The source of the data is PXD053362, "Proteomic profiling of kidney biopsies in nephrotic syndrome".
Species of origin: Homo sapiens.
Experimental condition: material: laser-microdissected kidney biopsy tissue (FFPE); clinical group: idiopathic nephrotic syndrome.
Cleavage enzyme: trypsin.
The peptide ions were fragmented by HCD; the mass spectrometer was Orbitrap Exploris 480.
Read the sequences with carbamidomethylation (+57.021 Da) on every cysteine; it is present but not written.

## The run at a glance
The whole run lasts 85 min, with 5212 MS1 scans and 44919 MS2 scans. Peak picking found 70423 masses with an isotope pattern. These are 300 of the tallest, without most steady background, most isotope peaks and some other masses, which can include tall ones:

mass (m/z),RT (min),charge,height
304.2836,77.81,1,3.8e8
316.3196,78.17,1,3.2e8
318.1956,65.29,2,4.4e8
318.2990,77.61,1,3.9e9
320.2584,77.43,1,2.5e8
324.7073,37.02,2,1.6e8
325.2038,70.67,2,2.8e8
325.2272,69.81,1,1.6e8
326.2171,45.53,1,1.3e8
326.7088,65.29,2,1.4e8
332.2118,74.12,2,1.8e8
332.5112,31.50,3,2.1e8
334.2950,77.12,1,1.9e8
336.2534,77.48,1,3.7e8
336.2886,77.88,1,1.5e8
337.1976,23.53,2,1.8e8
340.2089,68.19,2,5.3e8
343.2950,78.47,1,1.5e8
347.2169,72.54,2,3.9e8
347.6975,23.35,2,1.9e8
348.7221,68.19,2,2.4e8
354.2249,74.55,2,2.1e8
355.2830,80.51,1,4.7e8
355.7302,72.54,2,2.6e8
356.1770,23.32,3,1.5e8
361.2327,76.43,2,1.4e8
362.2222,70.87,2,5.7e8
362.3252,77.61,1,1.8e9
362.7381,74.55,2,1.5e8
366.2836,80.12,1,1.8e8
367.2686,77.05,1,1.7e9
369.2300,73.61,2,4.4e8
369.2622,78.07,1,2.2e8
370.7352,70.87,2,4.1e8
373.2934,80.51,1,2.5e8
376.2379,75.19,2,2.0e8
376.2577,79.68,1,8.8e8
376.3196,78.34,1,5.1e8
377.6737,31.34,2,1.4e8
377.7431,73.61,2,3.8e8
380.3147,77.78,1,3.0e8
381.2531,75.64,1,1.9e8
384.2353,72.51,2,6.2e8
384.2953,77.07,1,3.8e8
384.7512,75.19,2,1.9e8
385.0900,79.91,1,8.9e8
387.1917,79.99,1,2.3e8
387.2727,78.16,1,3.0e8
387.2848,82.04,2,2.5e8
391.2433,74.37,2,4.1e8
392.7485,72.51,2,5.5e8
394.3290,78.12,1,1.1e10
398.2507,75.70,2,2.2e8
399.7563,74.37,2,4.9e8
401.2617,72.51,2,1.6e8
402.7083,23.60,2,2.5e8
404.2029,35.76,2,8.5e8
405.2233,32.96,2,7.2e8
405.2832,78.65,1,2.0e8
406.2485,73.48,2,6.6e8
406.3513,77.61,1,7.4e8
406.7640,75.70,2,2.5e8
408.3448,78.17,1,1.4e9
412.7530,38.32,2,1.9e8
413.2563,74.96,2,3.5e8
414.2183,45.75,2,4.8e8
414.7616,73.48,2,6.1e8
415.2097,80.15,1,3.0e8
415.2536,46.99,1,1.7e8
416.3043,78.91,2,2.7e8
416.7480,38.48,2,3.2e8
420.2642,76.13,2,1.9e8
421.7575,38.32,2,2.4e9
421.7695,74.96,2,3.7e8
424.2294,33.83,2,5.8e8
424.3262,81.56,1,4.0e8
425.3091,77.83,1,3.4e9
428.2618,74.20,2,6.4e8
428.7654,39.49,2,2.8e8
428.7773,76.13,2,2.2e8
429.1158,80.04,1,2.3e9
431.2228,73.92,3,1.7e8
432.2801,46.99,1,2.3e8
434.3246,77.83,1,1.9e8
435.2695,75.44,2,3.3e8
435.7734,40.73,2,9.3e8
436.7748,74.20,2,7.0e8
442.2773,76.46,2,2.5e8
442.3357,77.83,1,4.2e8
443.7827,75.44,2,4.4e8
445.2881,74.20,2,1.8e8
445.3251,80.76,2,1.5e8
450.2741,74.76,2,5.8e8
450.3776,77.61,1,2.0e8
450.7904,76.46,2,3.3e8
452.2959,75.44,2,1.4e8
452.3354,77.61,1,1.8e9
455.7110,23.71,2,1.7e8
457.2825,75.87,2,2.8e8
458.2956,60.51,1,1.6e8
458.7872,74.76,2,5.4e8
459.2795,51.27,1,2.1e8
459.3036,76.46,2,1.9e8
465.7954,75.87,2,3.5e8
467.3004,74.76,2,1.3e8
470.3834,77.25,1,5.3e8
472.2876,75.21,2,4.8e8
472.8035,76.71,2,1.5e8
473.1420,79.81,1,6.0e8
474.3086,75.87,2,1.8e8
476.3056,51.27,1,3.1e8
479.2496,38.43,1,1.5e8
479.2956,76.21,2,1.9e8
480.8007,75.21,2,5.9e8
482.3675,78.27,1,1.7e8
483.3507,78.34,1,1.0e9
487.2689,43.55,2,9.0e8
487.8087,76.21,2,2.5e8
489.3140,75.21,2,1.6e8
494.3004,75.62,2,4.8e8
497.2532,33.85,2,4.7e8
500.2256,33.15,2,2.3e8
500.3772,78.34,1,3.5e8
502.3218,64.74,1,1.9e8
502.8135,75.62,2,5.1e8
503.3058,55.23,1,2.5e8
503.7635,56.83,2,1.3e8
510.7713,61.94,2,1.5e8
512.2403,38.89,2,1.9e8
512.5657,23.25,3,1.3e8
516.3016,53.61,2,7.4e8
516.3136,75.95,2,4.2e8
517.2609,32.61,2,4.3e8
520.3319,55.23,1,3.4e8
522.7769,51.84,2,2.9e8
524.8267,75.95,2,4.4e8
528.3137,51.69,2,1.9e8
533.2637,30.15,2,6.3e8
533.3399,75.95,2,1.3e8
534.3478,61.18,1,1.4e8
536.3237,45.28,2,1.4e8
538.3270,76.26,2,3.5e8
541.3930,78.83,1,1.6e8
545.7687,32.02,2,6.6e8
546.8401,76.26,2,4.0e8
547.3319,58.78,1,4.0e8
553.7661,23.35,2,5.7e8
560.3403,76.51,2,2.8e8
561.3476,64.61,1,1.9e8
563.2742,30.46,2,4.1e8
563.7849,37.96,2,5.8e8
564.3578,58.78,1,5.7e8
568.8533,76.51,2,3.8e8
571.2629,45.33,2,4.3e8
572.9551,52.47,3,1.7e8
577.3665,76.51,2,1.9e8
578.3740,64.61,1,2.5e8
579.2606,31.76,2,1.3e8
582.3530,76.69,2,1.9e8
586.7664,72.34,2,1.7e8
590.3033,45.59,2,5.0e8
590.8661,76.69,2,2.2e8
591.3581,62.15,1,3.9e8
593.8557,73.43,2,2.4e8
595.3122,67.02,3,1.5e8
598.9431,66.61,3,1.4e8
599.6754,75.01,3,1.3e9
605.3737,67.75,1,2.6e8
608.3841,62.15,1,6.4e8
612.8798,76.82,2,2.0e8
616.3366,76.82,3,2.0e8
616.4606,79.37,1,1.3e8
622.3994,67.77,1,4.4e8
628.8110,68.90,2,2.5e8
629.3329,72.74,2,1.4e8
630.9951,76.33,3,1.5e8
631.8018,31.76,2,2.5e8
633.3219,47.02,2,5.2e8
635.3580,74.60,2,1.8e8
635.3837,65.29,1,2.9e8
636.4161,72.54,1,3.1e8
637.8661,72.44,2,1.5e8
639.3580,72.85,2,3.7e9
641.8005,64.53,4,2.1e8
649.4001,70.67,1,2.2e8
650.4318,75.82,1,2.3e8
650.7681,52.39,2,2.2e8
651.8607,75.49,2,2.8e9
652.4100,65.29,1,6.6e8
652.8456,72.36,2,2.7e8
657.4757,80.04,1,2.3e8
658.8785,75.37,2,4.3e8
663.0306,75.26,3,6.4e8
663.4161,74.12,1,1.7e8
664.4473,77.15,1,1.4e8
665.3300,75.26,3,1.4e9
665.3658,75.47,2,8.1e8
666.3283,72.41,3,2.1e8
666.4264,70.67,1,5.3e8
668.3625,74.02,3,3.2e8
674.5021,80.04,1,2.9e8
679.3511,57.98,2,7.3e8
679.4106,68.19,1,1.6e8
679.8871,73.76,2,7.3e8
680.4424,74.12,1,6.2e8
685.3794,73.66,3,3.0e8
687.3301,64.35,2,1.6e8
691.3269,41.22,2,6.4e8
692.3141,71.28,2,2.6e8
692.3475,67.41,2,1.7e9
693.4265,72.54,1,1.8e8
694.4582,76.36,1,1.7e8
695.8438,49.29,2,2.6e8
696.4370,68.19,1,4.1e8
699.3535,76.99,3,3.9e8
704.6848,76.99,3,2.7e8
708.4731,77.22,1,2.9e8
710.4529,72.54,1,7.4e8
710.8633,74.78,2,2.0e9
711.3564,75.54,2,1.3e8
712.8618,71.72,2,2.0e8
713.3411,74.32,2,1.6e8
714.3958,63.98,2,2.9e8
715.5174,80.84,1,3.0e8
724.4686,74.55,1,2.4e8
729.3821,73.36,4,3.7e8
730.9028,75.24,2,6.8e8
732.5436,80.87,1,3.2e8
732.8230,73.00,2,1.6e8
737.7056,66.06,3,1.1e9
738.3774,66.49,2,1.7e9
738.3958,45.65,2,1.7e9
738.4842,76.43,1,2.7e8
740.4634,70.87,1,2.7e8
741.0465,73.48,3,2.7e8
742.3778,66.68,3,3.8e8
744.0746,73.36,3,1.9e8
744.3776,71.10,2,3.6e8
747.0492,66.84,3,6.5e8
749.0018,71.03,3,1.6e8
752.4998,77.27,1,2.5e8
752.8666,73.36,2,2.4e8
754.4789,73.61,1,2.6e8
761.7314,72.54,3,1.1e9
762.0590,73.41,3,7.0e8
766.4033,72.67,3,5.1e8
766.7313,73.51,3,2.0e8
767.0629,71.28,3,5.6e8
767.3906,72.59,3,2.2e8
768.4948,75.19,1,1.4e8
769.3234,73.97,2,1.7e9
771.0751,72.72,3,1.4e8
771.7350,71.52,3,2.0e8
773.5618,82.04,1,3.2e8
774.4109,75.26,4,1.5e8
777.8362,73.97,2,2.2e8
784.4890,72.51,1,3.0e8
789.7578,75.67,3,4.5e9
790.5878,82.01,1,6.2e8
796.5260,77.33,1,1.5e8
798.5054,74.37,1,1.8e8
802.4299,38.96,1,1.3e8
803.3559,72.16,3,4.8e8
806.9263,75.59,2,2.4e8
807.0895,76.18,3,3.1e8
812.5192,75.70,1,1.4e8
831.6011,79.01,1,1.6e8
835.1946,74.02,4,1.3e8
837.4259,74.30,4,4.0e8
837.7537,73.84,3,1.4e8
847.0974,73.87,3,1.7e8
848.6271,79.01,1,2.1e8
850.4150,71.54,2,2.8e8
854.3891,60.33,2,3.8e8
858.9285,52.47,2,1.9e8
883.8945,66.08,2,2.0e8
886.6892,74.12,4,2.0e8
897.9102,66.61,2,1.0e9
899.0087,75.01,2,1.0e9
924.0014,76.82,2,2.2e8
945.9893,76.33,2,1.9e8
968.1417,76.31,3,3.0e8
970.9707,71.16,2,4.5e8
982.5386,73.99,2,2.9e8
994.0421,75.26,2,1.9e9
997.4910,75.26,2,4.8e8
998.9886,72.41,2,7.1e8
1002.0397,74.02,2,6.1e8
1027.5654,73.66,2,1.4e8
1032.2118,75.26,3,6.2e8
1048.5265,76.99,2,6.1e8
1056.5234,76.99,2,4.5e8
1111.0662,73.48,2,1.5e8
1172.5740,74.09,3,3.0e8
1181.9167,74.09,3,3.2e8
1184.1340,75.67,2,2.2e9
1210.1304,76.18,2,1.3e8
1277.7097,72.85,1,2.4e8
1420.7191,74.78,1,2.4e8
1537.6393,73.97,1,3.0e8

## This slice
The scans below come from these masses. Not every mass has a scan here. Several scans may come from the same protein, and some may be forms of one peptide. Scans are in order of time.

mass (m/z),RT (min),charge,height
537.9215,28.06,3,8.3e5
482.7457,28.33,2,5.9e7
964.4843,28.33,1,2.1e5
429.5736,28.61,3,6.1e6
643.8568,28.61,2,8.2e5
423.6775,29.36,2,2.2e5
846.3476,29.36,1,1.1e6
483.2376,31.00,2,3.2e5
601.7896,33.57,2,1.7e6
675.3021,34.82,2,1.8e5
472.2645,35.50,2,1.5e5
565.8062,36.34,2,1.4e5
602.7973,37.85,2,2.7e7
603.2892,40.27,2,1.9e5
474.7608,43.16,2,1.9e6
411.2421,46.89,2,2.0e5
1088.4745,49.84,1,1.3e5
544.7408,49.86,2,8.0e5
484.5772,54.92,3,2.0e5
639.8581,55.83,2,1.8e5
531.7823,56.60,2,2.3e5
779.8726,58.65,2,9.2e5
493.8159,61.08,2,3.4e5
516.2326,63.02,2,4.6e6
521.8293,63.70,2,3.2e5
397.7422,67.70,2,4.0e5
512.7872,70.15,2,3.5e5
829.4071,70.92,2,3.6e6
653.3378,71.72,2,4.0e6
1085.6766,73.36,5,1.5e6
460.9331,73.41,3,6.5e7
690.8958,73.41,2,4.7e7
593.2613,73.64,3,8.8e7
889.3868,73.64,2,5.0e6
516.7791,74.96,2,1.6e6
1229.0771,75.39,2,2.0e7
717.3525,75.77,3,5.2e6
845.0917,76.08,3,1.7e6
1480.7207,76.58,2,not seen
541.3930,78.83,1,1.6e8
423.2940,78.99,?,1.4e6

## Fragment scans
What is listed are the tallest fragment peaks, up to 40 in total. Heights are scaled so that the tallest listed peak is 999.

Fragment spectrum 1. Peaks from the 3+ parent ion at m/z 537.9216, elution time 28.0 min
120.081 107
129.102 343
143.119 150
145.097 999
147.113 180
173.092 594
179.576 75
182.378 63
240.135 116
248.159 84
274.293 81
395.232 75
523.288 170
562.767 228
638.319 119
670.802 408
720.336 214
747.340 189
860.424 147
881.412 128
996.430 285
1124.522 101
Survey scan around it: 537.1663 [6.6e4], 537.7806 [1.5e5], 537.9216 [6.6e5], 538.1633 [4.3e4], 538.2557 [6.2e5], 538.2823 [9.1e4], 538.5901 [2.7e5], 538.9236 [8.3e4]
Ion assignments: none
Peptide call: none found

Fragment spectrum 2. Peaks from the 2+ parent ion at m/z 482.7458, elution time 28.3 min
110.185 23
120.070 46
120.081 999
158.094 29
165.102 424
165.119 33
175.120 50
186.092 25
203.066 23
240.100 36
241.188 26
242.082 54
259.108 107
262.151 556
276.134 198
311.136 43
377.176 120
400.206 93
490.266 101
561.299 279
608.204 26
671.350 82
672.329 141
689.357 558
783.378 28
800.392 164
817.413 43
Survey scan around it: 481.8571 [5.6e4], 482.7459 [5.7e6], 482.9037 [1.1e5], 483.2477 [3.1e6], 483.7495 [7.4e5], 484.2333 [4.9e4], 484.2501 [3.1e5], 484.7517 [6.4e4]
Ion assignments: y(1) = 175.120, y(2) = 262.151, y(3) = 377.176, y(4) = 490.266, y(5) = 561.299, y(6) = 689.357, y(7) = 817.413, b(2) = 276.134, y(1)-NH3 = 158.094, y(6)-H2O = 671.350, y(6)-NH3 = 672.329, y(7)-NH3 = 800.392, y(7)-H2O 2+ = 400.206, b(2)-NH3 = 259.108, internal DS = 203.066, Imm-F = 120.081
Peptide call: FQQAIDSR - 99%
From: Caspase-14 (CASP14, P31944), a common contaminant

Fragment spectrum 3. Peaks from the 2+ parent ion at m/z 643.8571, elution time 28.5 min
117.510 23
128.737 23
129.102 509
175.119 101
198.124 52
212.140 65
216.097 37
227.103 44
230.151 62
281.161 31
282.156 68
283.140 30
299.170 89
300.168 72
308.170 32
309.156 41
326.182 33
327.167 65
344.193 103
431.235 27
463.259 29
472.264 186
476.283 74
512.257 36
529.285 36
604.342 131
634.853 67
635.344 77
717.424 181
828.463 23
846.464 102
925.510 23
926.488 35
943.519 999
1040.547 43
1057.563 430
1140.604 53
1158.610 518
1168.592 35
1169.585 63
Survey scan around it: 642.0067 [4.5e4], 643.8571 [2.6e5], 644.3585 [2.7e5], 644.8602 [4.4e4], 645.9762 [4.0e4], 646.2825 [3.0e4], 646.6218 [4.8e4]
Ion assignments: y(1) = 175.119, y(4) = 476.283, y(5) = 604.342, y(6) = 717.424, y(7) = 846.464, y(8) = 943.519, y(8) 2+ = 472.264, y(9) = 1057.563, y(9) 2+ = 529.285, y(10) = 1158.610, b(2) = 230.151, b(3) = 344.193, y(7)-H2O = 828.463, y(8)-H2O = 925.510, y(8)-NH3 = 926.488, y(8)-H2O 2+ = 463.259, y(9)-NH3 = 1040.547, y(10)-H2O = 1140.604, b(2)-H2O = 212.140, b(3)-H2O = 326.182, b(3)-NH3 = 327.167, parent-H2O 2+ = 634.853, parent-NH3 2+ = 635.344, internal TN = 216.097, internal PE = 227.103
Peptide call: KTNPEIQSTLR - 99%
From: Caspase-14 (CASP14, P31944), a common contaminant

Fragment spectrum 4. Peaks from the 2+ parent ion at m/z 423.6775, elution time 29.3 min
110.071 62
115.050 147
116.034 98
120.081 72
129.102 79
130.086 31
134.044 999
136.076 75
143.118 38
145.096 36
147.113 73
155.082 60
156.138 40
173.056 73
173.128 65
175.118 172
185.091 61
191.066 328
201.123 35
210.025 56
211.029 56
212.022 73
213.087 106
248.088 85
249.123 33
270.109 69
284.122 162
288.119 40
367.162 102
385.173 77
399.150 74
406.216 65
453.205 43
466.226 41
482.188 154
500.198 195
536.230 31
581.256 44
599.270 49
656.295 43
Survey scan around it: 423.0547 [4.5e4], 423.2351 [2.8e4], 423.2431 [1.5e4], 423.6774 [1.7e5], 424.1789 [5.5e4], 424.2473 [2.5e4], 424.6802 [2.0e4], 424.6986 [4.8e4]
Ion assignments: y(1) = 134.044, y(2) = 191.066, y(3) = 248.088, b(2) = 213.087, b(3) = 270.109, b(4) = 399.150, b(5) = 500.198, b(6) = 599.270, b(7) = 656.295, y(1)-H2O = 116.034, y(2)-H2O = 173.056, b(5)-H2O = 482.188, b(6)-H2O = 581.256, a(2) = 185.091, internal GG = 115.050, internal PG = 155.082, internal TV-CO = 173.128, internal TV = 201.123, internal PGE = 284.122, internal GET = 288.119, internal PGET = 385.173
Peptide call: DPGETVGGD - 99%
From: Caspase-14 (CASP14, P31944), a common contaminant

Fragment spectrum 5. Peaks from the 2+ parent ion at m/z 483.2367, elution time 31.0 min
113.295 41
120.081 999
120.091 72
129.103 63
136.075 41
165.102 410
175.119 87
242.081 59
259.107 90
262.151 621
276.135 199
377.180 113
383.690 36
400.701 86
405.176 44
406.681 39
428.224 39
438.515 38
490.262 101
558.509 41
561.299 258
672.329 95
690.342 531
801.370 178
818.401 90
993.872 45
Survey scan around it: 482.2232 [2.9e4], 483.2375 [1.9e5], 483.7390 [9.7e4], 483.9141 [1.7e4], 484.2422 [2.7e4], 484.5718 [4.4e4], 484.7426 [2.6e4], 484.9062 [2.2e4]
Relative to scan 2, this peptide measures about 0.98 Da heavier. Shared peaks include that scan's b(2), y(1), y(2), y(3), y(4) and y(5). Shifted by that mass: that scan's y(6) to 690.342, y(7) to 818.401.
Ion assignments: y(1) = 175.119, y(2) = 262.151, y(3) = 377.180, y(4) = 490.262, y(5) = 561.299, y(6) = 690.342, y(7) = 818.401, b(2) = 276.135, b(3) = 405.176, y(6)-H2O = 672.329, y(7)-NH3 = 801.370, y(7)-H2O 2+ = 400.701, b(2)-NH3 = 259.107, Imm-F = 120.081
Peptide call: FQQ(+0.98)AIDSR - 99%
From: Caspase-14 (CASP14, P31944), a common contaminant

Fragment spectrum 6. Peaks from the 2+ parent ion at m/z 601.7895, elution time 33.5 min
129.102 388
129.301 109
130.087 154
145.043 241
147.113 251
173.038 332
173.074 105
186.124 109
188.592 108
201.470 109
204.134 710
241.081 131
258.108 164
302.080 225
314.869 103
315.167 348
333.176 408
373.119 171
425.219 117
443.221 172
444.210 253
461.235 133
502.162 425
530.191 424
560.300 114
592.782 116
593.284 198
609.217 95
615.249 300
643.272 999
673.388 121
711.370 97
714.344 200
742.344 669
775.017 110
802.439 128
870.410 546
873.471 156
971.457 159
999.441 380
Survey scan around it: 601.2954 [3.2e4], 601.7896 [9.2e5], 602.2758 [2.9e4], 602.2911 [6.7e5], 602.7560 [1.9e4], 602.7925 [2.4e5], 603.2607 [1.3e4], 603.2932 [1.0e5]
Ion assignments: y(1) = 147.113, y(2) = 204.134, y(3) = 333.176, y(4) = 461.235, y(5) = 560.300, y(6) = 673.388, y(7) = 802.439, y(8) = 873.471, b(5) = 530.191, b(6) = 643.272, b(7) = 742.344, b(8) = 870.410, b(9) = 999.441, y(1)-H2O = 129.102, y(1)-NH3 = 130.087, y(2)-H2O = 186.124, y(3)-H2O = 315.167, y(4)-H2O = 443.221, y(4)-NH3 = 444.210, a(7) = 714.344, parent-H2O 2+ = 592.782, internal QE = 258.108
Peptide call: M(+15.99)AE(-18.01)AELVQEGK - 90%
From: Caspase-14 (CASP14, P31944), a common contaminant

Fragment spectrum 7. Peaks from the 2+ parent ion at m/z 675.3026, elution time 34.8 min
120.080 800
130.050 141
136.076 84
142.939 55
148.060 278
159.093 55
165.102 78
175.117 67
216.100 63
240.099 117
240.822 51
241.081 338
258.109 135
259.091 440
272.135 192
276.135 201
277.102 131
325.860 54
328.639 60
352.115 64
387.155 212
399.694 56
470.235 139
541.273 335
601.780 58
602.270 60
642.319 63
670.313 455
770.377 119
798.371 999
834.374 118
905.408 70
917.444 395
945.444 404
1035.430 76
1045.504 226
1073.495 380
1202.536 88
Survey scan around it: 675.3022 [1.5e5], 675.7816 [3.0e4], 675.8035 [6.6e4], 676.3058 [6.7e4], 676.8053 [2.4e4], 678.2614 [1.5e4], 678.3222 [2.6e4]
Ion assignments: y(1) = 148.060, y(2) = 277.102, b(2) = 272.135, b(4) = 470.235, b(5) = 541.273, b(6) = 670.313, b(7) = 798.371, b(7) 2+ = 399.694, b(8) = 945.444, b(9) = 1073.495, b(10) = 1202.536, b(10) 2+ = 601.780, y(1)-H2O = 130.050, y(2)-H2O = 259.091, y(3)-H2O = 387.155, a(6) = 642.319, a(7) = 770.377, a(8) = 917.444, a(9) = 1045.504, internal EQ-H2O = 240.099, internal EQ = 258.109, internal QF = 276.135, Imm-F = 120.080
Peptide call: RDPTAEQFQEE - 99%
From: Caspase-14 (CASP14, P31944), a common contaminant

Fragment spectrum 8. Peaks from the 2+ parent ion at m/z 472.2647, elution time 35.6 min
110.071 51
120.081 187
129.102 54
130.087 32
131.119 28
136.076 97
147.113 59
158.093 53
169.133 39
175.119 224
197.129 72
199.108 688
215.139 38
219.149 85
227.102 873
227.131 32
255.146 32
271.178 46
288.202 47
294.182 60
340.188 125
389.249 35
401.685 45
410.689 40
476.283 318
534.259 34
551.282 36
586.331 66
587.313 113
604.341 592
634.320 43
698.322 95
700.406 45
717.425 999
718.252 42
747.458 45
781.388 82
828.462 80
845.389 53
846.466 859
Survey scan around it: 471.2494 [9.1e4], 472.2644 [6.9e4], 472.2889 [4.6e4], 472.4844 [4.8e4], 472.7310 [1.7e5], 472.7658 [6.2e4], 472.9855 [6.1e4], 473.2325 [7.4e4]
Against scan 3, the neutral mass is about 343.18 Da lighter. The peaks in common include that scan's y(1), y(4), y(5), y(6) and y(7).
Ion assignments: y(1) = 175.119, y(2) = 288.202, y(3) = 389.249, y(4) = 476.283, y(5) = 604.341, y(6) = 717.425, y(7) = 846.466, b(2) = 227.102, b(3) = 340.188, y(1)-NH3 = 158.093, y(2)-NH3 = 271.178, y(5)-H2O = 586.331, y(5)-NH3 = 587.313, y(7)-H2O = 828.462, a(2) = 199.108, internal TL-H2O = 197.129, internal TL = 215.139
Peptide call: PEIQSTLR - 99%
From: Caspase-14 (CASP14, P31944), a common contaminant

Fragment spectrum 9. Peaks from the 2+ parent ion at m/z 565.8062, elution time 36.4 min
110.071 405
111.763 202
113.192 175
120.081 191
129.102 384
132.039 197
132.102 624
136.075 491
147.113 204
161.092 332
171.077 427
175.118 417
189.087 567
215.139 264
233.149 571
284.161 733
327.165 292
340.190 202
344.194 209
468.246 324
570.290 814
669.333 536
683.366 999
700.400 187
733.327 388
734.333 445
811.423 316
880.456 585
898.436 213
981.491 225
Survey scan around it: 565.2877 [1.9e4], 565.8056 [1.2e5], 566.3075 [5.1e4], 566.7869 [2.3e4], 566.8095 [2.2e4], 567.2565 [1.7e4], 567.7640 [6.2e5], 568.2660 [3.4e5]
Ion assignments: y(1) = 132.102, y(2) = 233.149, b(3) = 344.194, b(5) = 570.290, b(6) = 683.366, b(7) = 811.423, y(2)-H2O = 215.139, b(3)-NH3 = 327.165, b(8)-H2O = 880.456, b(9)-H2O = 981.491, internal ST-CO = 161.092, internal ST-H2O = 171.077, internal ST = 189.087, internal PEIQ = 468.246
Peptide call: KTNPEIQSTL - 99%
From: Caspase-14 (CASP14, P31944), a common contaminant

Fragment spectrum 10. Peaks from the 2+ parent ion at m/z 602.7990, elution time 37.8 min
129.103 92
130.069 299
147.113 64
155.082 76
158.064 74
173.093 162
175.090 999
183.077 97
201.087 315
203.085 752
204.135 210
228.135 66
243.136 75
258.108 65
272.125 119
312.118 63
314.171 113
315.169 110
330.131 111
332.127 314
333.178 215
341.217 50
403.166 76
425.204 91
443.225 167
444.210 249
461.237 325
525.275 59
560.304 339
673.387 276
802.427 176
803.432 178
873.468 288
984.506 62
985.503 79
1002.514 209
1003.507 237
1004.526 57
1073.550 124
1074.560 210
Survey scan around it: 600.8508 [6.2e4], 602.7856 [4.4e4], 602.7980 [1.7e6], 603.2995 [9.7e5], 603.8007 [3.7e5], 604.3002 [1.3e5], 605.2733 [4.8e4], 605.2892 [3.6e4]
Relative to scan 6, the neutral mass is about 2.02 Da heavier. Shared peaks include that scan's y(1), y(2), y(3), y(4), y(5), y(6), y(7) and y(8).
Ion assignments: y(1) = 147.113, y(2) = 204.135, y(3) = 333.178, y(4) = 461.237, y(5) = 560.304, y(6) = 673.387, y(7) = 802.427, y(8) = 873.468, y(9) = 1002.514, y(10) = 1073.550, b(2) = 203.085, b(3) = 332.127, b(4) = 403.166, y(1)-H2O = 129.103, y(3)-H2O = 315.169, y(4)-H2O = 443.225, y(4)-NH3 = 444.210, y(9)-H2O = 984.506, a(2) = 175.090, internal AE-CO = 173.093, internal AE-H2O = 183.077, internal AE = 201.087, internal VQ = 228.135, internal EL = 243.136, internal QE = 258.108, internal AEA = 272.125, internal EAE-H2O = 312.118, internal AEL = 314.171, internal EAE = 330.131, internal LVQ = 341.217, y(7) M+1 = 803.432
Peptide call: MAEAELVQEGK - 99%
From: Caspase-14 (CASP14, P31944), a common contaminant

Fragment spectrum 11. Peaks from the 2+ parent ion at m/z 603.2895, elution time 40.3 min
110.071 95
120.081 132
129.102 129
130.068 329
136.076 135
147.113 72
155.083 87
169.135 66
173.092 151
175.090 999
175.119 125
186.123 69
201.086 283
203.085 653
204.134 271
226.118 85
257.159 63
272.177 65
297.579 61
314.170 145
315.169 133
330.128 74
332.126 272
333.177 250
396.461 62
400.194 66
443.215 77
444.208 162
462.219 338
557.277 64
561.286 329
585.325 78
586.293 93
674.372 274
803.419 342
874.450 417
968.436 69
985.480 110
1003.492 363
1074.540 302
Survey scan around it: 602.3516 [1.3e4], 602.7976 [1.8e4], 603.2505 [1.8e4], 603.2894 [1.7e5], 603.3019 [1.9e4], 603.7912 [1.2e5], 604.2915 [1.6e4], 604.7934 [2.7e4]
Compared with scan 10, this peptide measures about 0.98 Da heavier. Recurring here: that scan's b(2), b(3), y(1), y(2) and y(3). Moved by the same mass: that scan's y(4) to 462.219, y(5) to 561.286, y(6) to 674.372, y(7) to 803.419, y(8) to 874.450.
Ion assignments: y(1) = 147.113, y(2) = 204.134, y(3) = 333.177, y(4) = 462.219, y(5) = 561.286, y(6) = 674.372, y(7) = 803.419, y(8) = 874.450, y(9) = 1003.492, y(10) = 1074.540, b(2) = 203.085, b(3) = 332.126, y(1)-H2O = 129.102, y(2)-H2O = 186.123, y(3)-H2O = 315.169, y(4)-H2O = 444.208, y(9)-H2O = 985.480, a(2) = 175.090, internal AE-CO = 173.092, internal AE = 201.086, internal AEL = 314.170, internal EAE = 330.128, internal EAEL = 443.215
Peptide call: MAEAELVQ(+0.98)EGK - 99%
From: Caspase-14 (CASP14, P31944), a common contaminant

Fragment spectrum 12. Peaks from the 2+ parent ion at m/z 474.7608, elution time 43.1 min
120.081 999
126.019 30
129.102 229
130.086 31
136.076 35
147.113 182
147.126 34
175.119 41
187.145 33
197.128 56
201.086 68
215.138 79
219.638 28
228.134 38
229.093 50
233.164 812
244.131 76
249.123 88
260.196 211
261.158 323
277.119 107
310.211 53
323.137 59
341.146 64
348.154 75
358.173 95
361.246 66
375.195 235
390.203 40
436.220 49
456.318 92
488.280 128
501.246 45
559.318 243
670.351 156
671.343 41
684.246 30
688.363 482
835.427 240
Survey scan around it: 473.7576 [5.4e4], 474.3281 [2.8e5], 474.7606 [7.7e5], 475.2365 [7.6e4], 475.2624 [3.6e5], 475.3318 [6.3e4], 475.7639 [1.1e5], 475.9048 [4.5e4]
Ion assignments: y(1) = 147.113, y(3) = 375.195, y(4) = 488.280, y(5) = 559.318, y(7) = 835.427, b(2) = 261.158, b(3) = 390.203, b(6) = 688.363, y(1)-H2O = 129.102, y(1)-NH3 = 130.086, y(2)-NH3 = 244.131, y(3)-NH3 = 358.173, b(6)-H2O = 670.351, b(6)-NH3 = 671.343, a(2) = 233.164, internal EA = 201.086, internal LN = 228.134, internal NN = 229.093, internal FE-CO = 249.123, internal FE = 277.119, internal FEA = 348.154, Imm-F = 120.081
Peptide call: LFEALNNK - 99%
From: Caspase-14 (CASP14, P31944), a common contaminant

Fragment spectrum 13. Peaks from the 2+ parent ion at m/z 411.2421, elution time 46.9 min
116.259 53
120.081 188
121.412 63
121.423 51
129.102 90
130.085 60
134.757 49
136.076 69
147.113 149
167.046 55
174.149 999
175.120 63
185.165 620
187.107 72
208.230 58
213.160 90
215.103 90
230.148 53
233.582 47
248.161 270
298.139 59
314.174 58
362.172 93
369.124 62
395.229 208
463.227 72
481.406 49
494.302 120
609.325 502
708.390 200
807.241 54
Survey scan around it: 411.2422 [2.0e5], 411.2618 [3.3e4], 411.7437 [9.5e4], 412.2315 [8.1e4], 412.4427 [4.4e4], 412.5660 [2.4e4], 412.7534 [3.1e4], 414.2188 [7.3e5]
Ion assignments: y(1) = 147.113, y(2) = 248.161, y(3) = 395.229, y(4) = 494.302, y(5) = 609.325, y(6) = 708.390, b(2) = 213.160, y(1)-H2O = 129.102, y(1)-NH3 = 130.085, y(2)-H2O = 230.148, a(2) = 185.165, internal VD-CO = 187.107, internal VD = 215.103, internal VDV = 314.174, internal DVF = 362.172, Imm-F = 120.081
Peptide call: LVDVFTK - 99%
From: Caspase-14 (CASP14, P31944), a common contaminant

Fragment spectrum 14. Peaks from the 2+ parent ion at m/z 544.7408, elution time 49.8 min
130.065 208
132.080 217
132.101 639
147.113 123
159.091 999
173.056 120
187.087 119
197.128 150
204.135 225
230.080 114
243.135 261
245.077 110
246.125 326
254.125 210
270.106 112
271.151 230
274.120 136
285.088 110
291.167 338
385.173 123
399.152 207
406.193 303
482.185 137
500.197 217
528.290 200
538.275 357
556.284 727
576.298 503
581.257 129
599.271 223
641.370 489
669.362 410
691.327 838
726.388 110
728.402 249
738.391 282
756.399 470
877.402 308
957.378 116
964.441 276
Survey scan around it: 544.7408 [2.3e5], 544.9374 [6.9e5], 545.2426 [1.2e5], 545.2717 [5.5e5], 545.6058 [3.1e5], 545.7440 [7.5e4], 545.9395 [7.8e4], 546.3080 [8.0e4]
Compared with scan 4, this peptide measures about 242.13 Da heavier. Recurring here: scan 4's b(3), b(4), b(5) and b(6).
Ion assignments: y(1) = 132.101, b(3) = 270.106, b(4) = 399.152, b(5) = 500.197, b(6) = 599.271, b(10) = 957.378, y(2)-H2O = 243.135, b(5)-H2O = 482.185, b(6)-H2O = 581.257
Peptide call: DPGETVGGDEI - 99%
From: Caspase-14 (CASP14, P31944), a common contaminant

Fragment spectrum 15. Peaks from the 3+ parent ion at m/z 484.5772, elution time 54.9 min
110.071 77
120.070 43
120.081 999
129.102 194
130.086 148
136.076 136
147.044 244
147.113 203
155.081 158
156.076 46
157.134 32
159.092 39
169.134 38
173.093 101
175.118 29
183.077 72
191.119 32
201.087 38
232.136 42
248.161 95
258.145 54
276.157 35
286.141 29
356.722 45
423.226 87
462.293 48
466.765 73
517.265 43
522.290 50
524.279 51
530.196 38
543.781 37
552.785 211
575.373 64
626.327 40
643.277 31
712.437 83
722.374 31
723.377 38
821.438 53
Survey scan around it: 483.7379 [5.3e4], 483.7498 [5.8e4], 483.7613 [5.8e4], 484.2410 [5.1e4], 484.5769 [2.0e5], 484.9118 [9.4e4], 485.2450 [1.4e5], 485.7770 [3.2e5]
Ion assignments: y(1) = 147.113, y(2) = 248.161, y(4) = 462.293, y(5) = 575.373, y(6) = 712.437, y(6) 2+ = 356.722, y(8) 2+ = 466.765, y(9) 2+ = 524.279, y(10) 2+ = 552.785, y(11) 2+ = 626.327, b(2) = 201.087, y(1)-H2O = 129.102, y(1)-NH3 = 130.086, y(10)-H2O 2+ = 543.781, b(2)-H2O = 183.077, a(2) = 173.093, Imm-H = 110.071, Imm-F = 120.081, Imm-Y = 136.076
Peptide call: EAFGDGYHLTLTK - 99%
From: Glucosylceramide transporter ABCA12 (ABCA12, Q86UK0)

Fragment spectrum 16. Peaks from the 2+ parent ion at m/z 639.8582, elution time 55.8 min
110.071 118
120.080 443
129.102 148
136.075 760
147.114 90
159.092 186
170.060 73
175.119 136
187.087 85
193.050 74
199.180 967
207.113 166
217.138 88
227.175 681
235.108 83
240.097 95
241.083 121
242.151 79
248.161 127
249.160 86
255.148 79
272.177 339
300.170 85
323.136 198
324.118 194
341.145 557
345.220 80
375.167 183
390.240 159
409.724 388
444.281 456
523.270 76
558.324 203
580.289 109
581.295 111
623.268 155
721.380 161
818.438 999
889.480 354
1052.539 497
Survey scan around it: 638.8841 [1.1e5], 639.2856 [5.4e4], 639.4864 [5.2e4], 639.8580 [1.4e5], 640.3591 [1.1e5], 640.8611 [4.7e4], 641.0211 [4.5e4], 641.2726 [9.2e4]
Ion assignments: y(1) = 147.114, y(2) = 248.161, y(4) = 444.281, y(7) = 818.438, y(7) 2+ = 409.724, y(8) = 889.480, y(9) = 1052.539, b(2) = 227.175, b(3) = 390.240, b(5) = 558.324, y(1)-H2O = 129.102, a(2) = 199.180, internal YA-CO = 207.113, internal YA = 235.108, internal PYN = 375.167, Imm-Y = 136.075
Peptide call: ILYAPYNPVTK - 99%
From: Glucosylceramide transporter ABCA12 (ABCA12, Q86UK0)

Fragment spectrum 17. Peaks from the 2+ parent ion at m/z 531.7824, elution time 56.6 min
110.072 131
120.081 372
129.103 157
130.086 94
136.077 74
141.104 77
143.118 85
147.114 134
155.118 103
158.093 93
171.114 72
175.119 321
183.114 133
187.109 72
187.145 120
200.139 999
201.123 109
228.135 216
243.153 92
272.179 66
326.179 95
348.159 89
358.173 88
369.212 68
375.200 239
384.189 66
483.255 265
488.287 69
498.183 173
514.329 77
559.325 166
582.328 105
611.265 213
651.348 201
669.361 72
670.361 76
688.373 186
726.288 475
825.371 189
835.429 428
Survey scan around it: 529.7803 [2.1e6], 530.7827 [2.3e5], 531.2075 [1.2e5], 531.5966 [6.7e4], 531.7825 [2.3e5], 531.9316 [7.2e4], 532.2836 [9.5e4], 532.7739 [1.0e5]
Relative to scan 12, the neutral mass is about 114.04 Da heavier. Shared peaks include scan 12's y(1), y(4), y(5) and y(7). Shifted by that mass: scan 12's b(2) to 375.200 (b(3) here).
Ion assignments: y(1) = 147.114, y(4) = 488.287, y(5) = 559.325, y(7) = 835.429, b(2) = 228.135, b(3) = 375.200, b(6) = 688.373, y(1)-H2O = 129.103, y(1)-NH3 = 130.086, b(3)-NH3 = 358.173, b(6)-H2O = 670.361, a(2) = 200.139, internal FEA = 348.159, Imm-F = 120.081
Peptide call: NLFEALNNK - 99%
From: Caspase-14 (CASP14, P31944), a common contaminant

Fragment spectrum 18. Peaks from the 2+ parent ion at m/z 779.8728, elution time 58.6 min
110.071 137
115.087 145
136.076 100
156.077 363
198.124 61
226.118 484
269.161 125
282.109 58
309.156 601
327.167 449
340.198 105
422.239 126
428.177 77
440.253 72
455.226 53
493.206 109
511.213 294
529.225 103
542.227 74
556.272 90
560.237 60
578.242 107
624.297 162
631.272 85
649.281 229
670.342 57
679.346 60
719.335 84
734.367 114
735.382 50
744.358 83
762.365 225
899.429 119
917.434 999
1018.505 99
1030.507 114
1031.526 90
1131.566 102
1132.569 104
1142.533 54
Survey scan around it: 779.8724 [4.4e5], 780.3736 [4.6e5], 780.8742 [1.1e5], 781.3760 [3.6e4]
Ion assignments: y(1) = 156.077, y(2) = 269.161, y(3) = 340.198, y(4) = 455.226, y(5) = 556.272, y(6) = 719.335, y(8) = 917.434, y(10) = 1131.566, b(4) = 428.177, b(5) = 529.225, y(8)-H2O = 899.429, b(3)-H2O = 282.109, b(5)-H2O = 511.213, b(6)-H2O = 624.297, internal PQ-CO = 198.124, internal PQ = 226.118, internal PQT-H2O = 309.156, internal PQT = 327.167, internal PQTI = 440.253, internal PTYTD = 578.242, internal PTYTDA = 649.281, Imm-H = 110.071, Imm-Y = 136.076, y(10) M+1 = 1132.569
Peptide call: DSPQTIPTYTDALH - 99%
From: Caspase-14 (CASP14, P31944), a common contaminant

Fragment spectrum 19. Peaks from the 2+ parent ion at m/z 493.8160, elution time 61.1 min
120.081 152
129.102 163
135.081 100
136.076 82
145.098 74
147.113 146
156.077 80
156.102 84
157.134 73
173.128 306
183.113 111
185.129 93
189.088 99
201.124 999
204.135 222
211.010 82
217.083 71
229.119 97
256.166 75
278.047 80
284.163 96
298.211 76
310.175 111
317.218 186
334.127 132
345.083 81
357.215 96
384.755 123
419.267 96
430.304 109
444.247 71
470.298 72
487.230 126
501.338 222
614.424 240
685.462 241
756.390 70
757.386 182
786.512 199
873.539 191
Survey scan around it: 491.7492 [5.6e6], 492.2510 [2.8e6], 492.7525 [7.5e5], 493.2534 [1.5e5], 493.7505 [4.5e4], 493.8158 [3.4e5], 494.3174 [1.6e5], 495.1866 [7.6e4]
Ion assignments: y(1) = 147.113, y(2) = 204.135, y(3) = 317.218, y(4) = 430.304, y(5) = 501.338, y(6) = 614.424, y(7) = 685.462, y(8) = 786.512, y(9) = 873.539, b(2) = 201.124, y(1)-H2O = 129.102, y(8)-H2O 2+ = 384.755, b(2)-H2O = 183.113, b(3)-H2O = 284.163, a(2) = 173.128, internal AL-CO = 157.134, internal AL = 185.129, internal ST = 189.088, internal ALA = 256.166, internal LAL = 298.211, internal TALA = 357.215
Peptide call: LSTALALIGK - 99%
From: Glucosylceramide transporter ABCA12 (ABCA12, Q86UK0)

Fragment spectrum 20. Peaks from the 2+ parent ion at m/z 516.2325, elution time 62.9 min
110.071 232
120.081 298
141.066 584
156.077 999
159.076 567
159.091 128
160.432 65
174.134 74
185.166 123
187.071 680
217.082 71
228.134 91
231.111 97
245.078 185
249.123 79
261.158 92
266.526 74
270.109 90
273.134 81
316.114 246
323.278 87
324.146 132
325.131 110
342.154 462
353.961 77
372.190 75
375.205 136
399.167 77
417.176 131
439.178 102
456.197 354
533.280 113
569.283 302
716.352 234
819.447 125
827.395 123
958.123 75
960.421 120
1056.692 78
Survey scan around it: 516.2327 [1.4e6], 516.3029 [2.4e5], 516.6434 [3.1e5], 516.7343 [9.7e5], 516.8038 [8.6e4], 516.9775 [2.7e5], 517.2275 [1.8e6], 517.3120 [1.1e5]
Ion assignments: y(1) = 156.077, y(2) = 342.154, y(3) = 456.197, y(4) = 569.283, y(5) = 716.352, y(7) = 960.421, b(2) = 187.071, b(3) = 316.114, y(2)-H2O = 324.146, a(2) = 159.076, internal DE-CO = 217.082, internal LN = 228.134, internal DE = 245.078, internal FL = 261.158, internal FLN = 375.205, Imm-H = 110.071, Imm-F = 120.081, Imm-W = 159.091
Peptide call: ADEFLNWH - 99%
From: Keratinocyte differentiation-associated protein (KRTDAP, P60985) (or a close relative)

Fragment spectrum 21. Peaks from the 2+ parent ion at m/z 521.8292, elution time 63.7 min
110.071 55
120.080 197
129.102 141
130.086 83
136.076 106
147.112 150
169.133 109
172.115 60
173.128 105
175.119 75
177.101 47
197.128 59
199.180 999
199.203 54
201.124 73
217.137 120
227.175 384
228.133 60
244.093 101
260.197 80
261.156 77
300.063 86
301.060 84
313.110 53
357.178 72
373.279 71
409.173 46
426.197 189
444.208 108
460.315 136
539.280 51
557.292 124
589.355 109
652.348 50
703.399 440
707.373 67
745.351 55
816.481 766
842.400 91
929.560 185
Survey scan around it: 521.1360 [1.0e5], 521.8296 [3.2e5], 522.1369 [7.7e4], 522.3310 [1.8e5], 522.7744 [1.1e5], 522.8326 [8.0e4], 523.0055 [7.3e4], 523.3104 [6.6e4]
Ion assignments: y(1) = 147.112, y(2) = 260.197, y(3) = 373.279, y(4) = 460.315, y(5) = 589.355, y(6) = 703.399, y(7) = 816.481, y(8) = 929.560, b(2) = 227.175, y(1)-H2O = 129.102, y(1)-NH3 = 130.086, a(2) = 199.180, internal SL-CO = 173.128, internal SL = 201.124, internal IN = 228.133, internal NE = 244.093, internal INE = 357.178, internal INES = 444.208
Peptide call: LLINESLIK - 99%
From: Glucosylceramide transporter ABCA12 (ABCA12, Q86UK0)

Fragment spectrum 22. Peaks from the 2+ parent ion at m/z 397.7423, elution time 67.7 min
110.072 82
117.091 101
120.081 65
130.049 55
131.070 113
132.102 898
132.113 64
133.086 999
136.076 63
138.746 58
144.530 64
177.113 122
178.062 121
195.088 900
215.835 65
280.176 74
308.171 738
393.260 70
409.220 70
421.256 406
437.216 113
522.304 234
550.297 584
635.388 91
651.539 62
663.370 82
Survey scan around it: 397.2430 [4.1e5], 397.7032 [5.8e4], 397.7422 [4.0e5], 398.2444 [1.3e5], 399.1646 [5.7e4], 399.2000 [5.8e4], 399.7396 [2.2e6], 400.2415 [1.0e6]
Ion assignments: y(1) = 132.102, b(2) = 195.088, b(3) = 308.171, b(4) = 421.256, b(5) = 550.297, a(3) = 280.176, a(4) = 393.260, a(5) = 522.304, Imm-H = 110.072
Peptide call: GHILELL - 98%
From: Caspase-14 (CASP14, P31944) (or a close relative), a common contaminant

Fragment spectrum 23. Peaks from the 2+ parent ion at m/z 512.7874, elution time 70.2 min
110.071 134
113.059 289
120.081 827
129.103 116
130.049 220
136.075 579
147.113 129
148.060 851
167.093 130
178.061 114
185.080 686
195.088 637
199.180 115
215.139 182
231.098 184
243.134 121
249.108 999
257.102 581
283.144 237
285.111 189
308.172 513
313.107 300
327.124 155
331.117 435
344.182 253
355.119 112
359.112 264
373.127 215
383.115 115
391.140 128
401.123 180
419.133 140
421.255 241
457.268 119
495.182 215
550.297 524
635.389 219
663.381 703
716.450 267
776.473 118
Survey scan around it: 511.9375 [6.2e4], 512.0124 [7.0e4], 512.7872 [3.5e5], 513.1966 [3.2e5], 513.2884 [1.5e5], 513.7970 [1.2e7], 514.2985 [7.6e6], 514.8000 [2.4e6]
Relative to scan 22, the neutral mass is about 230.09 Da heavier. Shared peaks include that scan's b(2), b(3), b(4) and b(5).
Ion assignments: y(1) = 148.060, y(2) = 249.108, b(2) = 195.088, b(3) = 308.172, b(4) = 421.255, b(5) = 550.297, b(6) = 663.381, b(7) = 776.473, y(1)-H2O = 130.049, y(2)-H2O = 231.098, y(3)-H2O = 344.182, y(4)-H2O = 457.268, a(2) = 167.093, a(6) = 635.389, internal LT = 215.139, internal LE = 243.134, Imm-H = 110.071
Peptide call: GHILELLTE - 99%
From: Caspase-14 (CASP14, P31944), a common contaminant

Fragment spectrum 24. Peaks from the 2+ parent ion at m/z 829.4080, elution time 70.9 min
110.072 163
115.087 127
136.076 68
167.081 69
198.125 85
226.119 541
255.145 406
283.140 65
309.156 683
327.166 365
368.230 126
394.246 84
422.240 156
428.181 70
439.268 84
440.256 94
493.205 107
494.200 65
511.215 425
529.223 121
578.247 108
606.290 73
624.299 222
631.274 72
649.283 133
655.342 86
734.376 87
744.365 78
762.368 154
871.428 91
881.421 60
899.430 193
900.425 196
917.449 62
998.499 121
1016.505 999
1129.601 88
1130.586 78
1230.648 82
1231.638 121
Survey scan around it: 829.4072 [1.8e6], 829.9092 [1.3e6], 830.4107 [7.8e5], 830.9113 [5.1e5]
Relative to scan 18, the neutral mass is about 99.07 Da heavier. Shared peaks include scan 18's b(4) and b(5). Moved by the same mass: scan 18's y(1) to 255.145 (y(2) here), y(2) to 368.230 (y(3) here), y(3) to 439.268 (y(4) here), y(5) to 655.342 (y(6) here), y(8) to 1016.505 (y(9) here).
Ion assignments: y(2) = 255.145, y(3) = 368.230, y(4) = 439.268, y(6) = 655.342, y(9) = 1016.505, y(10) = 1129.601, y(11) = 1230.648, b(4) = 428.181, b(5) = 529.223, y(9)-H2O = 998.499, b(5)-H2O = 511.215, b(6)-H2O = 624.299, b(14)-NH3 2+ = 762.368, internal PQ-CO = 198.125, internal PQ = 226.119, internal PQT-H2O = 309.156, internal PQT = 327.166, internal PTYTD = 578.247, internal PTYTDA = 649.283, Imm-H = 110.072, Imm-Y = 136.076
Peptide call: DSPQTIPTYTDALHV - 99%
From: Caspase-14 (CASP14, P31944), a common contaminant

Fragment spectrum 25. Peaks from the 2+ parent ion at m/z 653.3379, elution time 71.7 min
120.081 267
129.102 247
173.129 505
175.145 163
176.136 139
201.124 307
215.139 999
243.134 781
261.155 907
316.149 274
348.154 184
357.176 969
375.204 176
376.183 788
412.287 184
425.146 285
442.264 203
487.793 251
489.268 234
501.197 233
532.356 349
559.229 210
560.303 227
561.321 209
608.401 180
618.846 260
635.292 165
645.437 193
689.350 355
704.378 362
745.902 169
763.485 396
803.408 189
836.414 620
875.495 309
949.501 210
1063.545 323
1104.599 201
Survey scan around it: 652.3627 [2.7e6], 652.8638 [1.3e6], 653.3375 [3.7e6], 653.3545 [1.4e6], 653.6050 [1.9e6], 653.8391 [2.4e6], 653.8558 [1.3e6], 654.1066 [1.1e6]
Ion assignments: y(2) = 261.155, y(3) = 376.183, y(4) = 489.268, y(5) = 560.303, y(6) = 689.350, y(7) = 836.414, y(8) = 949.501, y(9) = 1063.545, b(2) = 243.134, b(3) = 357.176, y(1)-H2O = 129.102, a(2) = 215.139, internal FEA = 348.154, internal NLF = 375.204, Imm-F = 120.081
Peptide call: LENLFEALN(+0.98)NK - 95%
From: Caspase-14 (CASP14, P31944), a common contaminant

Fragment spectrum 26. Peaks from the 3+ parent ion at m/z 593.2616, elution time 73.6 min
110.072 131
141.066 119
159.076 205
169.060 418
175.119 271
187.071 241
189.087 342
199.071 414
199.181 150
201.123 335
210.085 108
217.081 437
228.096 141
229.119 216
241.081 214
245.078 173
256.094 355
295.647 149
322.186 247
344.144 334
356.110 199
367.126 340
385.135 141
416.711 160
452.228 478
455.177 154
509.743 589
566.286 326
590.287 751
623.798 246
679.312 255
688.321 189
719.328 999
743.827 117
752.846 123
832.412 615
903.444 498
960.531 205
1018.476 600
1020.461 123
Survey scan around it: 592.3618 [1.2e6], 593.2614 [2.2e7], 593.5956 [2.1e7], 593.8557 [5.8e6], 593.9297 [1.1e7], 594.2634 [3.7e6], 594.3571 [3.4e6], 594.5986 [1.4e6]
Ion assignments: y(1) = 175.119, y(2) = 322.186, y(4) = 590.287, y(4) 2+ = 295.647, y(5) = 719.328, y(6) = 832.412, y(6) 2+ = 416.711, y(7) = 903.444, y(7) 2+ = 452.228, y(8) = 1018.476, y(8) 2+ = 509.743, y(9) 2+ = 566.286, y(10) 2+ = 623.798, y(11) 2+ = 688.321, y(12) 2+ = 752.846, b(2) = 187.071, y(11)-H2O 2+ = 679.312, y(12)-H2O 2+ = 743.827, b(2)-H2O = 169.060, b(3)-H2O = 256.094, b(4)-H2O = 385.135, a(2) = 159.076, internal SE-CO = 189.087, internal SE-H2O = 199.071, internal DL-CO = 201.123, internal SE = 217.081, internal DL = 229.119, internal ED = 245.078, internal DLD = 344.144, Imm-H = 110.072
Peptide call: EGSEEDLDALEHMFR - 99%
From: Caspase-14 (CASP14, P31944), a common contaminant

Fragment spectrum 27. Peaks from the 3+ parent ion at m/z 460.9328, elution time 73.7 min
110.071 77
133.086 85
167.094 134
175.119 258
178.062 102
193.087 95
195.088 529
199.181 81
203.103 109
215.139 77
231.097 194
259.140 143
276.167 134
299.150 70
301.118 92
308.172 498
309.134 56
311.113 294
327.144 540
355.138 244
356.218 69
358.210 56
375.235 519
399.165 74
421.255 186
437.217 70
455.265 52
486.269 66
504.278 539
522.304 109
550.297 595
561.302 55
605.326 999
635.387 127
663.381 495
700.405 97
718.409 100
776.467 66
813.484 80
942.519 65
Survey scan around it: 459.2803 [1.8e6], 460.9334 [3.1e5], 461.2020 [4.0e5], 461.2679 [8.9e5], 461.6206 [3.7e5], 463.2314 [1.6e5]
Relative to scan 23, the neutral mass is about 356.22 Da heavier. Shared peaks include that scan's b(2), b(3), b(4), b(5), b(6) and b(7). Moved by the same mass: that scan's y(1) to 504.278 (y(4) here), y(2) to 605.326 (y(5) here).
Ion assignments: y(1) = 175.119, y(2) = 276.167, y(3) = 375.235, y(4) = 504.278, y(5) = 605.326, y(6) = 718.409, b(2) = 195.088, b(3) = 308.172, b(4) = 421.255, b(5) = 550.297, b(6) = 663.381, b(7) = 776.467, y(2)-NH3 = 259.140, y(3)-NH3 = 358.210, y(4)-H2O = 486.269, y(6)-H2O = 700.405, y(7)-H2O = 813.484, y(8)-H2O = 942.519, a(2) = 167.094, a(5) = 522.304, a(6) = 635.387, internal TE-CO = 203.103, internal LT = 215.139, internal TE = 231.097, internal ILE = 356.218, Imm-H = 110.071
Peptide call: GHILELLTEVTR - 99%
From: Caspase-14 (CASP14, P31944), a common contaminant

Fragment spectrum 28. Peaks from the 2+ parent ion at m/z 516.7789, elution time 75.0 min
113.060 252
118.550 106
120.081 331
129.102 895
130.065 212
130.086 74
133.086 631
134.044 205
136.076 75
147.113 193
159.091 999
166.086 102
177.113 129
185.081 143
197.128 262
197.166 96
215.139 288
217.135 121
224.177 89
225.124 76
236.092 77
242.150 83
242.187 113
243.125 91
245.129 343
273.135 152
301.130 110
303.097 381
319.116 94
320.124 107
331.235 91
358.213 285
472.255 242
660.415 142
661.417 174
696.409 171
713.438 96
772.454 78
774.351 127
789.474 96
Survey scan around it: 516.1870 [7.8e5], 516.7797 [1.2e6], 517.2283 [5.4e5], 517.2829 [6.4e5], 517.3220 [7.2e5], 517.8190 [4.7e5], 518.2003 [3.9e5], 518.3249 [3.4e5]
Ion assignments: y(1) = 134.044, y(2) = 320.124, b(2) = 242.187, b(6) = 713.438, y(6)-NH3 = 774.351, b(2)-H2O = 224.177, b(6)-NH3 = 696.409, internal LPF = 358.213, internal PFLN = 472.255, Imm-F = 120.081, Imm-W = 159.091
Peptide call: KLPFLNWD - 55%; alternatively none of these - 45%
From: Keratinocyte differentiation-associated protein (KRTDAP, P60985) (or a close relative), if the peptide is right

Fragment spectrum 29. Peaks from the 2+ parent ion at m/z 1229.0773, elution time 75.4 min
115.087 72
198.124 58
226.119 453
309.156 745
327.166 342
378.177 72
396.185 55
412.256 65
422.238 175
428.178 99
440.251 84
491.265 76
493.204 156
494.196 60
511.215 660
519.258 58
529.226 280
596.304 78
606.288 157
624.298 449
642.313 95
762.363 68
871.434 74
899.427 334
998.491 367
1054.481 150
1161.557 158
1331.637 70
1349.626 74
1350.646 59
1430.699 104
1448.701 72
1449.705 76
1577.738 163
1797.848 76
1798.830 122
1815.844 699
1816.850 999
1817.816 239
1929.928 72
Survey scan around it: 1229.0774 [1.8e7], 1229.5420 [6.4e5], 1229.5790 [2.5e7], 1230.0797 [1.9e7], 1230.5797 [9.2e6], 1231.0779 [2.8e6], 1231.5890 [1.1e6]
Relative to scan 24, this peptide measures about 799.34 Da heavier. Shared peaks include scan 24's b(4) and b(5). Moved by the same mass: scan 24's y(2) to 1054.481 (y(9) here), y(9) to 1815.844 (y(16) here).
Ion assignments: y(9) = 1054.481, y(16) = 1815.844, b(4) = 428.178, b(5) = 529.226, b(6) = 642.313, y(16)-H2O = 1797.848, b(5)-H2O = 511.215, b(6)-H2O = 624.298, b(14)-NH3 2+ = 762.363, internal PQT-H2O = 309.156, internal PQT = 327.166, internal PQTI = 440.251, y(16) M+1 = 1816.850
Peptide call: DSPQTIPTYTDALHVYSTVEGY - 60%; alternatively none of these - 40%
From: Caspase-14 (CASP14, P31944), a common contaminant, if the peptide is right

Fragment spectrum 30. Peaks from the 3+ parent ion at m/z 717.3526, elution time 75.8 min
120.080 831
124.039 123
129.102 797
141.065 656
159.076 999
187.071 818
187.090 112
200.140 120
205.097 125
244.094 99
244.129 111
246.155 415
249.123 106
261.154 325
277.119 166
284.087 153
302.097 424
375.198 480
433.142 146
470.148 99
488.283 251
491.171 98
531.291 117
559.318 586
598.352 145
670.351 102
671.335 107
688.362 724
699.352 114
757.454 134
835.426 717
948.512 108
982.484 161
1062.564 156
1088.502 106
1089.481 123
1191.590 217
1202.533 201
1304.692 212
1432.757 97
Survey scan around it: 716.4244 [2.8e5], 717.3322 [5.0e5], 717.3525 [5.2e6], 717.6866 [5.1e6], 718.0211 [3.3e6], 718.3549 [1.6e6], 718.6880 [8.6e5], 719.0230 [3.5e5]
Against scan 17, this peptide measures about 1087.49 Da heavier. The peaks in common include that scan's y(4), y(5) and y(7).
Ion assignments: y(2) = 261.154, y(3) = 375.198, y(4) = 488.283, y(5) = 559.318, y(6) = 688.362, y(7) = 835.426, y(8) = 948.512, y(9) = 1062.564, y(10) = 1191.590, y(11) = 1304.692, y(12) = 1432.757, y(17) 2+ = 982.484, b(2) = 187.071, b(3) = 302.097, b(10) = 1088.502, b(11) = 1202.533, y(1)-H2O = 129.102, y(2)-NH3 = 244.129, y(6)-H2O = 670.351, y(6)-NH3 = 671.335, b(3)-H2O = 284.087, b(5)-H2O = 470.148, a(2) = 159.076, internal EN = 244.094, internal FE-CO = 249.123, internal FE = 277.119, Imm-F = 120.080
Peptide call: GEDGEMVKLENLFEALNNK - 99%
From: Caspase-14 (CASP14, P31944), a common contaminant

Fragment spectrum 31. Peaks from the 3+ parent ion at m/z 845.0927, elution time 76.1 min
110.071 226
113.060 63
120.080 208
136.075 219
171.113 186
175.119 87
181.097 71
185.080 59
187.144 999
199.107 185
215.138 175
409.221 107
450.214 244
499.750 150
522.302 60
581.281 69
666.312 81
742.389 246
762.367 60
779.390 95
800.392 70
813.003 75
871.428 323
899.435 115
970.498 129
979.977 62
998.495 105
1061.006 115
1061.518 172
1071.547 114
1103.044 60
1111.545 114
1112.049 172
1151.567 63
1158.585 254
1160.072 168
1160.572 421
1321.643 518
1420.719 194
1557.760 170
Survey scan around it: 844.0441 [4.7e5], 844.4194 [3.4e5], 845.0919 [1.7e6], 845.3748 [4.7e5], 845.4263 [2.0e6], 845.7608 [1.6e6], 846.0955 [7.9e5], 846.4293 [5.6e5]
Ion assignments: y(1) = 175.119, y(3) = 409.221, y(4) = 522.302, y(6) = 742.389, y(7) = 871.428, y(8) = 970.498, y(9) = 1071.547, y(10) = 1158.585, y(11) = 1321.643, y(12) = 1420.719, y(13) = 1557.760, y(13) 2+ = 779.390, y(18) 2+ = 1061.006, y(19) 2+ = 1111.545, y(20) 2+ = 1160.072, b(2) = 215.138, y(19)-NH3 2+ = 1103.044, y(20)-NH3 2+ = 1151.567, a(2) = 187.144, internal PT-CO = 171.113, internal PT-H2O = 181.097, internal PT = 199.107, Imm-H = 110.071, Imm-Y = 136.075, y(19) 2+ M+1 = 1112.049, y(20) 2+ M+1 = 1160.572
Peptide call: TIPTYTDALHVYSTVEGYIAYR - 99%
From: Caspase-14 (CASP14, P31944), a common contaminant

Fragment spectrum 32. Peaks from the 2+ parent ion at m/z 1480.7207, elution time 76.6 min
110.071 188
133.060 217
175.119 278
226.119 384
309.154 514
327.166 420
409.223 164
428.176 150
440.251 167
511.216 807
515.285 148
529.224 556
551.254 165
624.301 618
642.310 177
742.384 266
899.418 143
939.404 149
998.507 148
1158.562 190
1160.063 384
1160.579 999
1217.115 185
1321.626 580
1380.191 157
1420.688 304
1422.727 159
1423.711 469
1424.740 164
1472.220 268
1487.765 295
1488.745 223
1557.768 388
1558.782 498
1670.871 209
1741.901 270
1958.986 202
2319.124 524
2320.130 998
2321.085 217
Compared with scan 31, the neutral mass is about 427.17 Da heavier. Shared peaks include that scan's y(1), y(3), y(6), y(10), y(11), y(12), y(13) and y(20) 2+. Shifted by that mass: that scan's b(2) to 642.310 (b(6) here).
Ion assignments: y(1) = 175.119, y(3) = 409.223, y(6) = 742.384, y(10) = 1158.562, y(11) = 1321.626, y(12) = 1420.688, y(13) = 1557.768, y(14) = 1670.871, y(15) = 1741.901, y(20) = 2319.124, y(20) 2+ = 1160.063, b(4) = 428.176, b(5) = 529.224, b(6) = 642.310, b(5)-H2O = 511.216, b(6)-H2O = 624.301, parent-NH3 2+ = 1472.220, internal PQ = 226.119, internal PQT-H2O = 309.154, internal PQT = 327.166, internal PQTI = 440.251, Imm-H = 110.071, y(13) M+1 = 1558.782, y(20) M+1 = 2320.130
Peptide call: DSPQTIPTYTDALHVYSTVEGYIAYR - 90%
From: Caspase-14 (CASP14, P31944), a common contaminant

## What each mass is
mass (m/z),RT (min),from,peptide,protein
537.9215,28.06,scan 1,no label,-
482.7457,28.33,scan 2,FQQAIDSR,"CASP14, a contaminant"
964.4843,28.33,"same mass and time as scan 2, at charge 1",FQQAIDSR,"CASP14, a contaminant"
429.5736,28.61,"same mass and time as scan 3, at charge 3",KTNPEIQSTLR,"CASP14, a contaminant"
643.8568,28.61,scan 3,KTNPEIQSTLR,"CASP14, a contaminant"
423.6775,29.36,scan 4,DPGETVGGD,"CASP14, a contaminant"
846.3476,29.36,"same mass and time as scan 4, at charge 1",DPGETVGGD,"CASP14, a contaminant"
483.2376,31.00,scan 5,FQQ(+0.98)AIDSR,"CASP14, a contaminant"
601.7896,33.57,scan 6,M(+15.99)AE(-18.01)AELVQEGK,"CASP14, a contaminant"
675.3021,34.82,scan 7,RDPTAEQFQEE,"CASP14, a contaminant"
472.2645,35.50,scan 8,PEIQSTLR,"CASP14, a contaminant"
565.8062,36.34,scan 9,KTNPEIQSTL,"CASP14, a contaminant"
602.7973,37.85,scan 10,MAEAELVQEGK,"CASP14, a contaminant"
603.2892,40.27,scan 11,MAEAELVQ(+0.98)EGK,"CASP14, a contaminant"
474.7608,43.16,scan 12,LFEALNNK,"CASP14, a contaminant"
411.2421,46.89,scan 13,LVDVFTK,"CASP14, a contaminant"
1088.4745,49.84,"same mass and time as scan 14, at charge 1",DPGETVGGDEI,"CASP14, a contaminant"
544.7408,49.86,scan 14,DPGETVGGDEI,"CASP14, a contaminant"
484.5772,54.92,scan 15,EAFGDGYHLTLTK,ABCA12
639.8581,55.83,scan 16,ILYAPYNPVTK,ABCA12
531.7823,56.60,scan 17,NLFEALNNK,"CASP14, a contaminant"
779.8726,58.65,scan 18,DSPQTIPTYTDALH,"CASP14, a contaminant"
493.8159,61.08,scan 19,LSTALALIGK,ABCA12
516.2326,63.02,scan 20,ADEFLNWH,KRTDAP (or a close relative)
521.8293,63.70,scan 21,LLINESLIK,ABCA12
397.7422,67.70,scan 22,GHILELL,"CASP14 (or a close relative), a contaminant"
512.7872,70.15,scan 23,GHILELLTE,"CASP14, a contaminant"
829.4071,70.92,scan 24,DSPQTIPTYTDALHV,"CASP14, a contaminant"
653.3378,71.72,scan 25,LENLFEALN(+0.98)NK,"CASP14, a contaminant"
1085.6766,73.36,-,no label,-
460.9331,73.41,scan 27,GHILELLTEVTR,"CASP14, a contaminant"
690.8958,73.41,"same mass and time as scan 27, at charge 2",GHILELLTEVTR,"CASP14, a contaminant"
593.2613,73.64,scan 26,EGSEEDLDALEHMFR,"CASP14, a contaminant"
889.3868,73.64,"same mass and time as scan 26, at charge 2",EGSEEDLDALEHMFR,"CASP14, a contaminant"
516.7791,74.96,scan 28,KLPFLNWD (uncertain),"KRTDAP (or a close relative), if the peptide is right"
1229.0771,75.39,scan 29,DSPQTIPTYTDALHVYSTVEGY (uncertain),"CASP14, a contaminant, if the peptide is right"
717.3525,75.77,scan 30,GEDGEMVKLENLFEALNNK,"CASP14, a contaminant"
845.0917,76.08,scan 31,TIPTYTDALHVYSTVEGYIAYR,"CASP14, a contaminant"
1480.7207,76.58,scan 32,DSPQTIPTYTDALHVYSTVEGYIAYR,"CASP14, a contaminant"
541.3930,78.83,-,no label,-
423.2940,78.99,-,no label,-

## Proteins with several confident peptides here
- Scans 2, 3, 4, 5, 6, 7, 8, 9, 10, 11, 12, 13, 14, 17, 18, 22, 23, 24, 25, 26, 27, 30, 31 and 32: 21 peptides of Caspase-14 (CASP14, P31944), a common contaminant. These scans cover residues 30-44, 54-64, 68-75, 97-115, 138-148, 154-179, 191-197, 200-211, 213-223 and 226-236 of its 242 residues. 1 of the peptides could also come from a close relative. Scan 29 may belong here too.
- Scans 15, 16, 19 and 21: 4 peptides of Glucosylceramide transporter ABCA12 (ABCA12, Q86UK0). These scans cover residues 809-819, 1566-1578, 2205-2213 and 2398-2407 of its 2595 residues.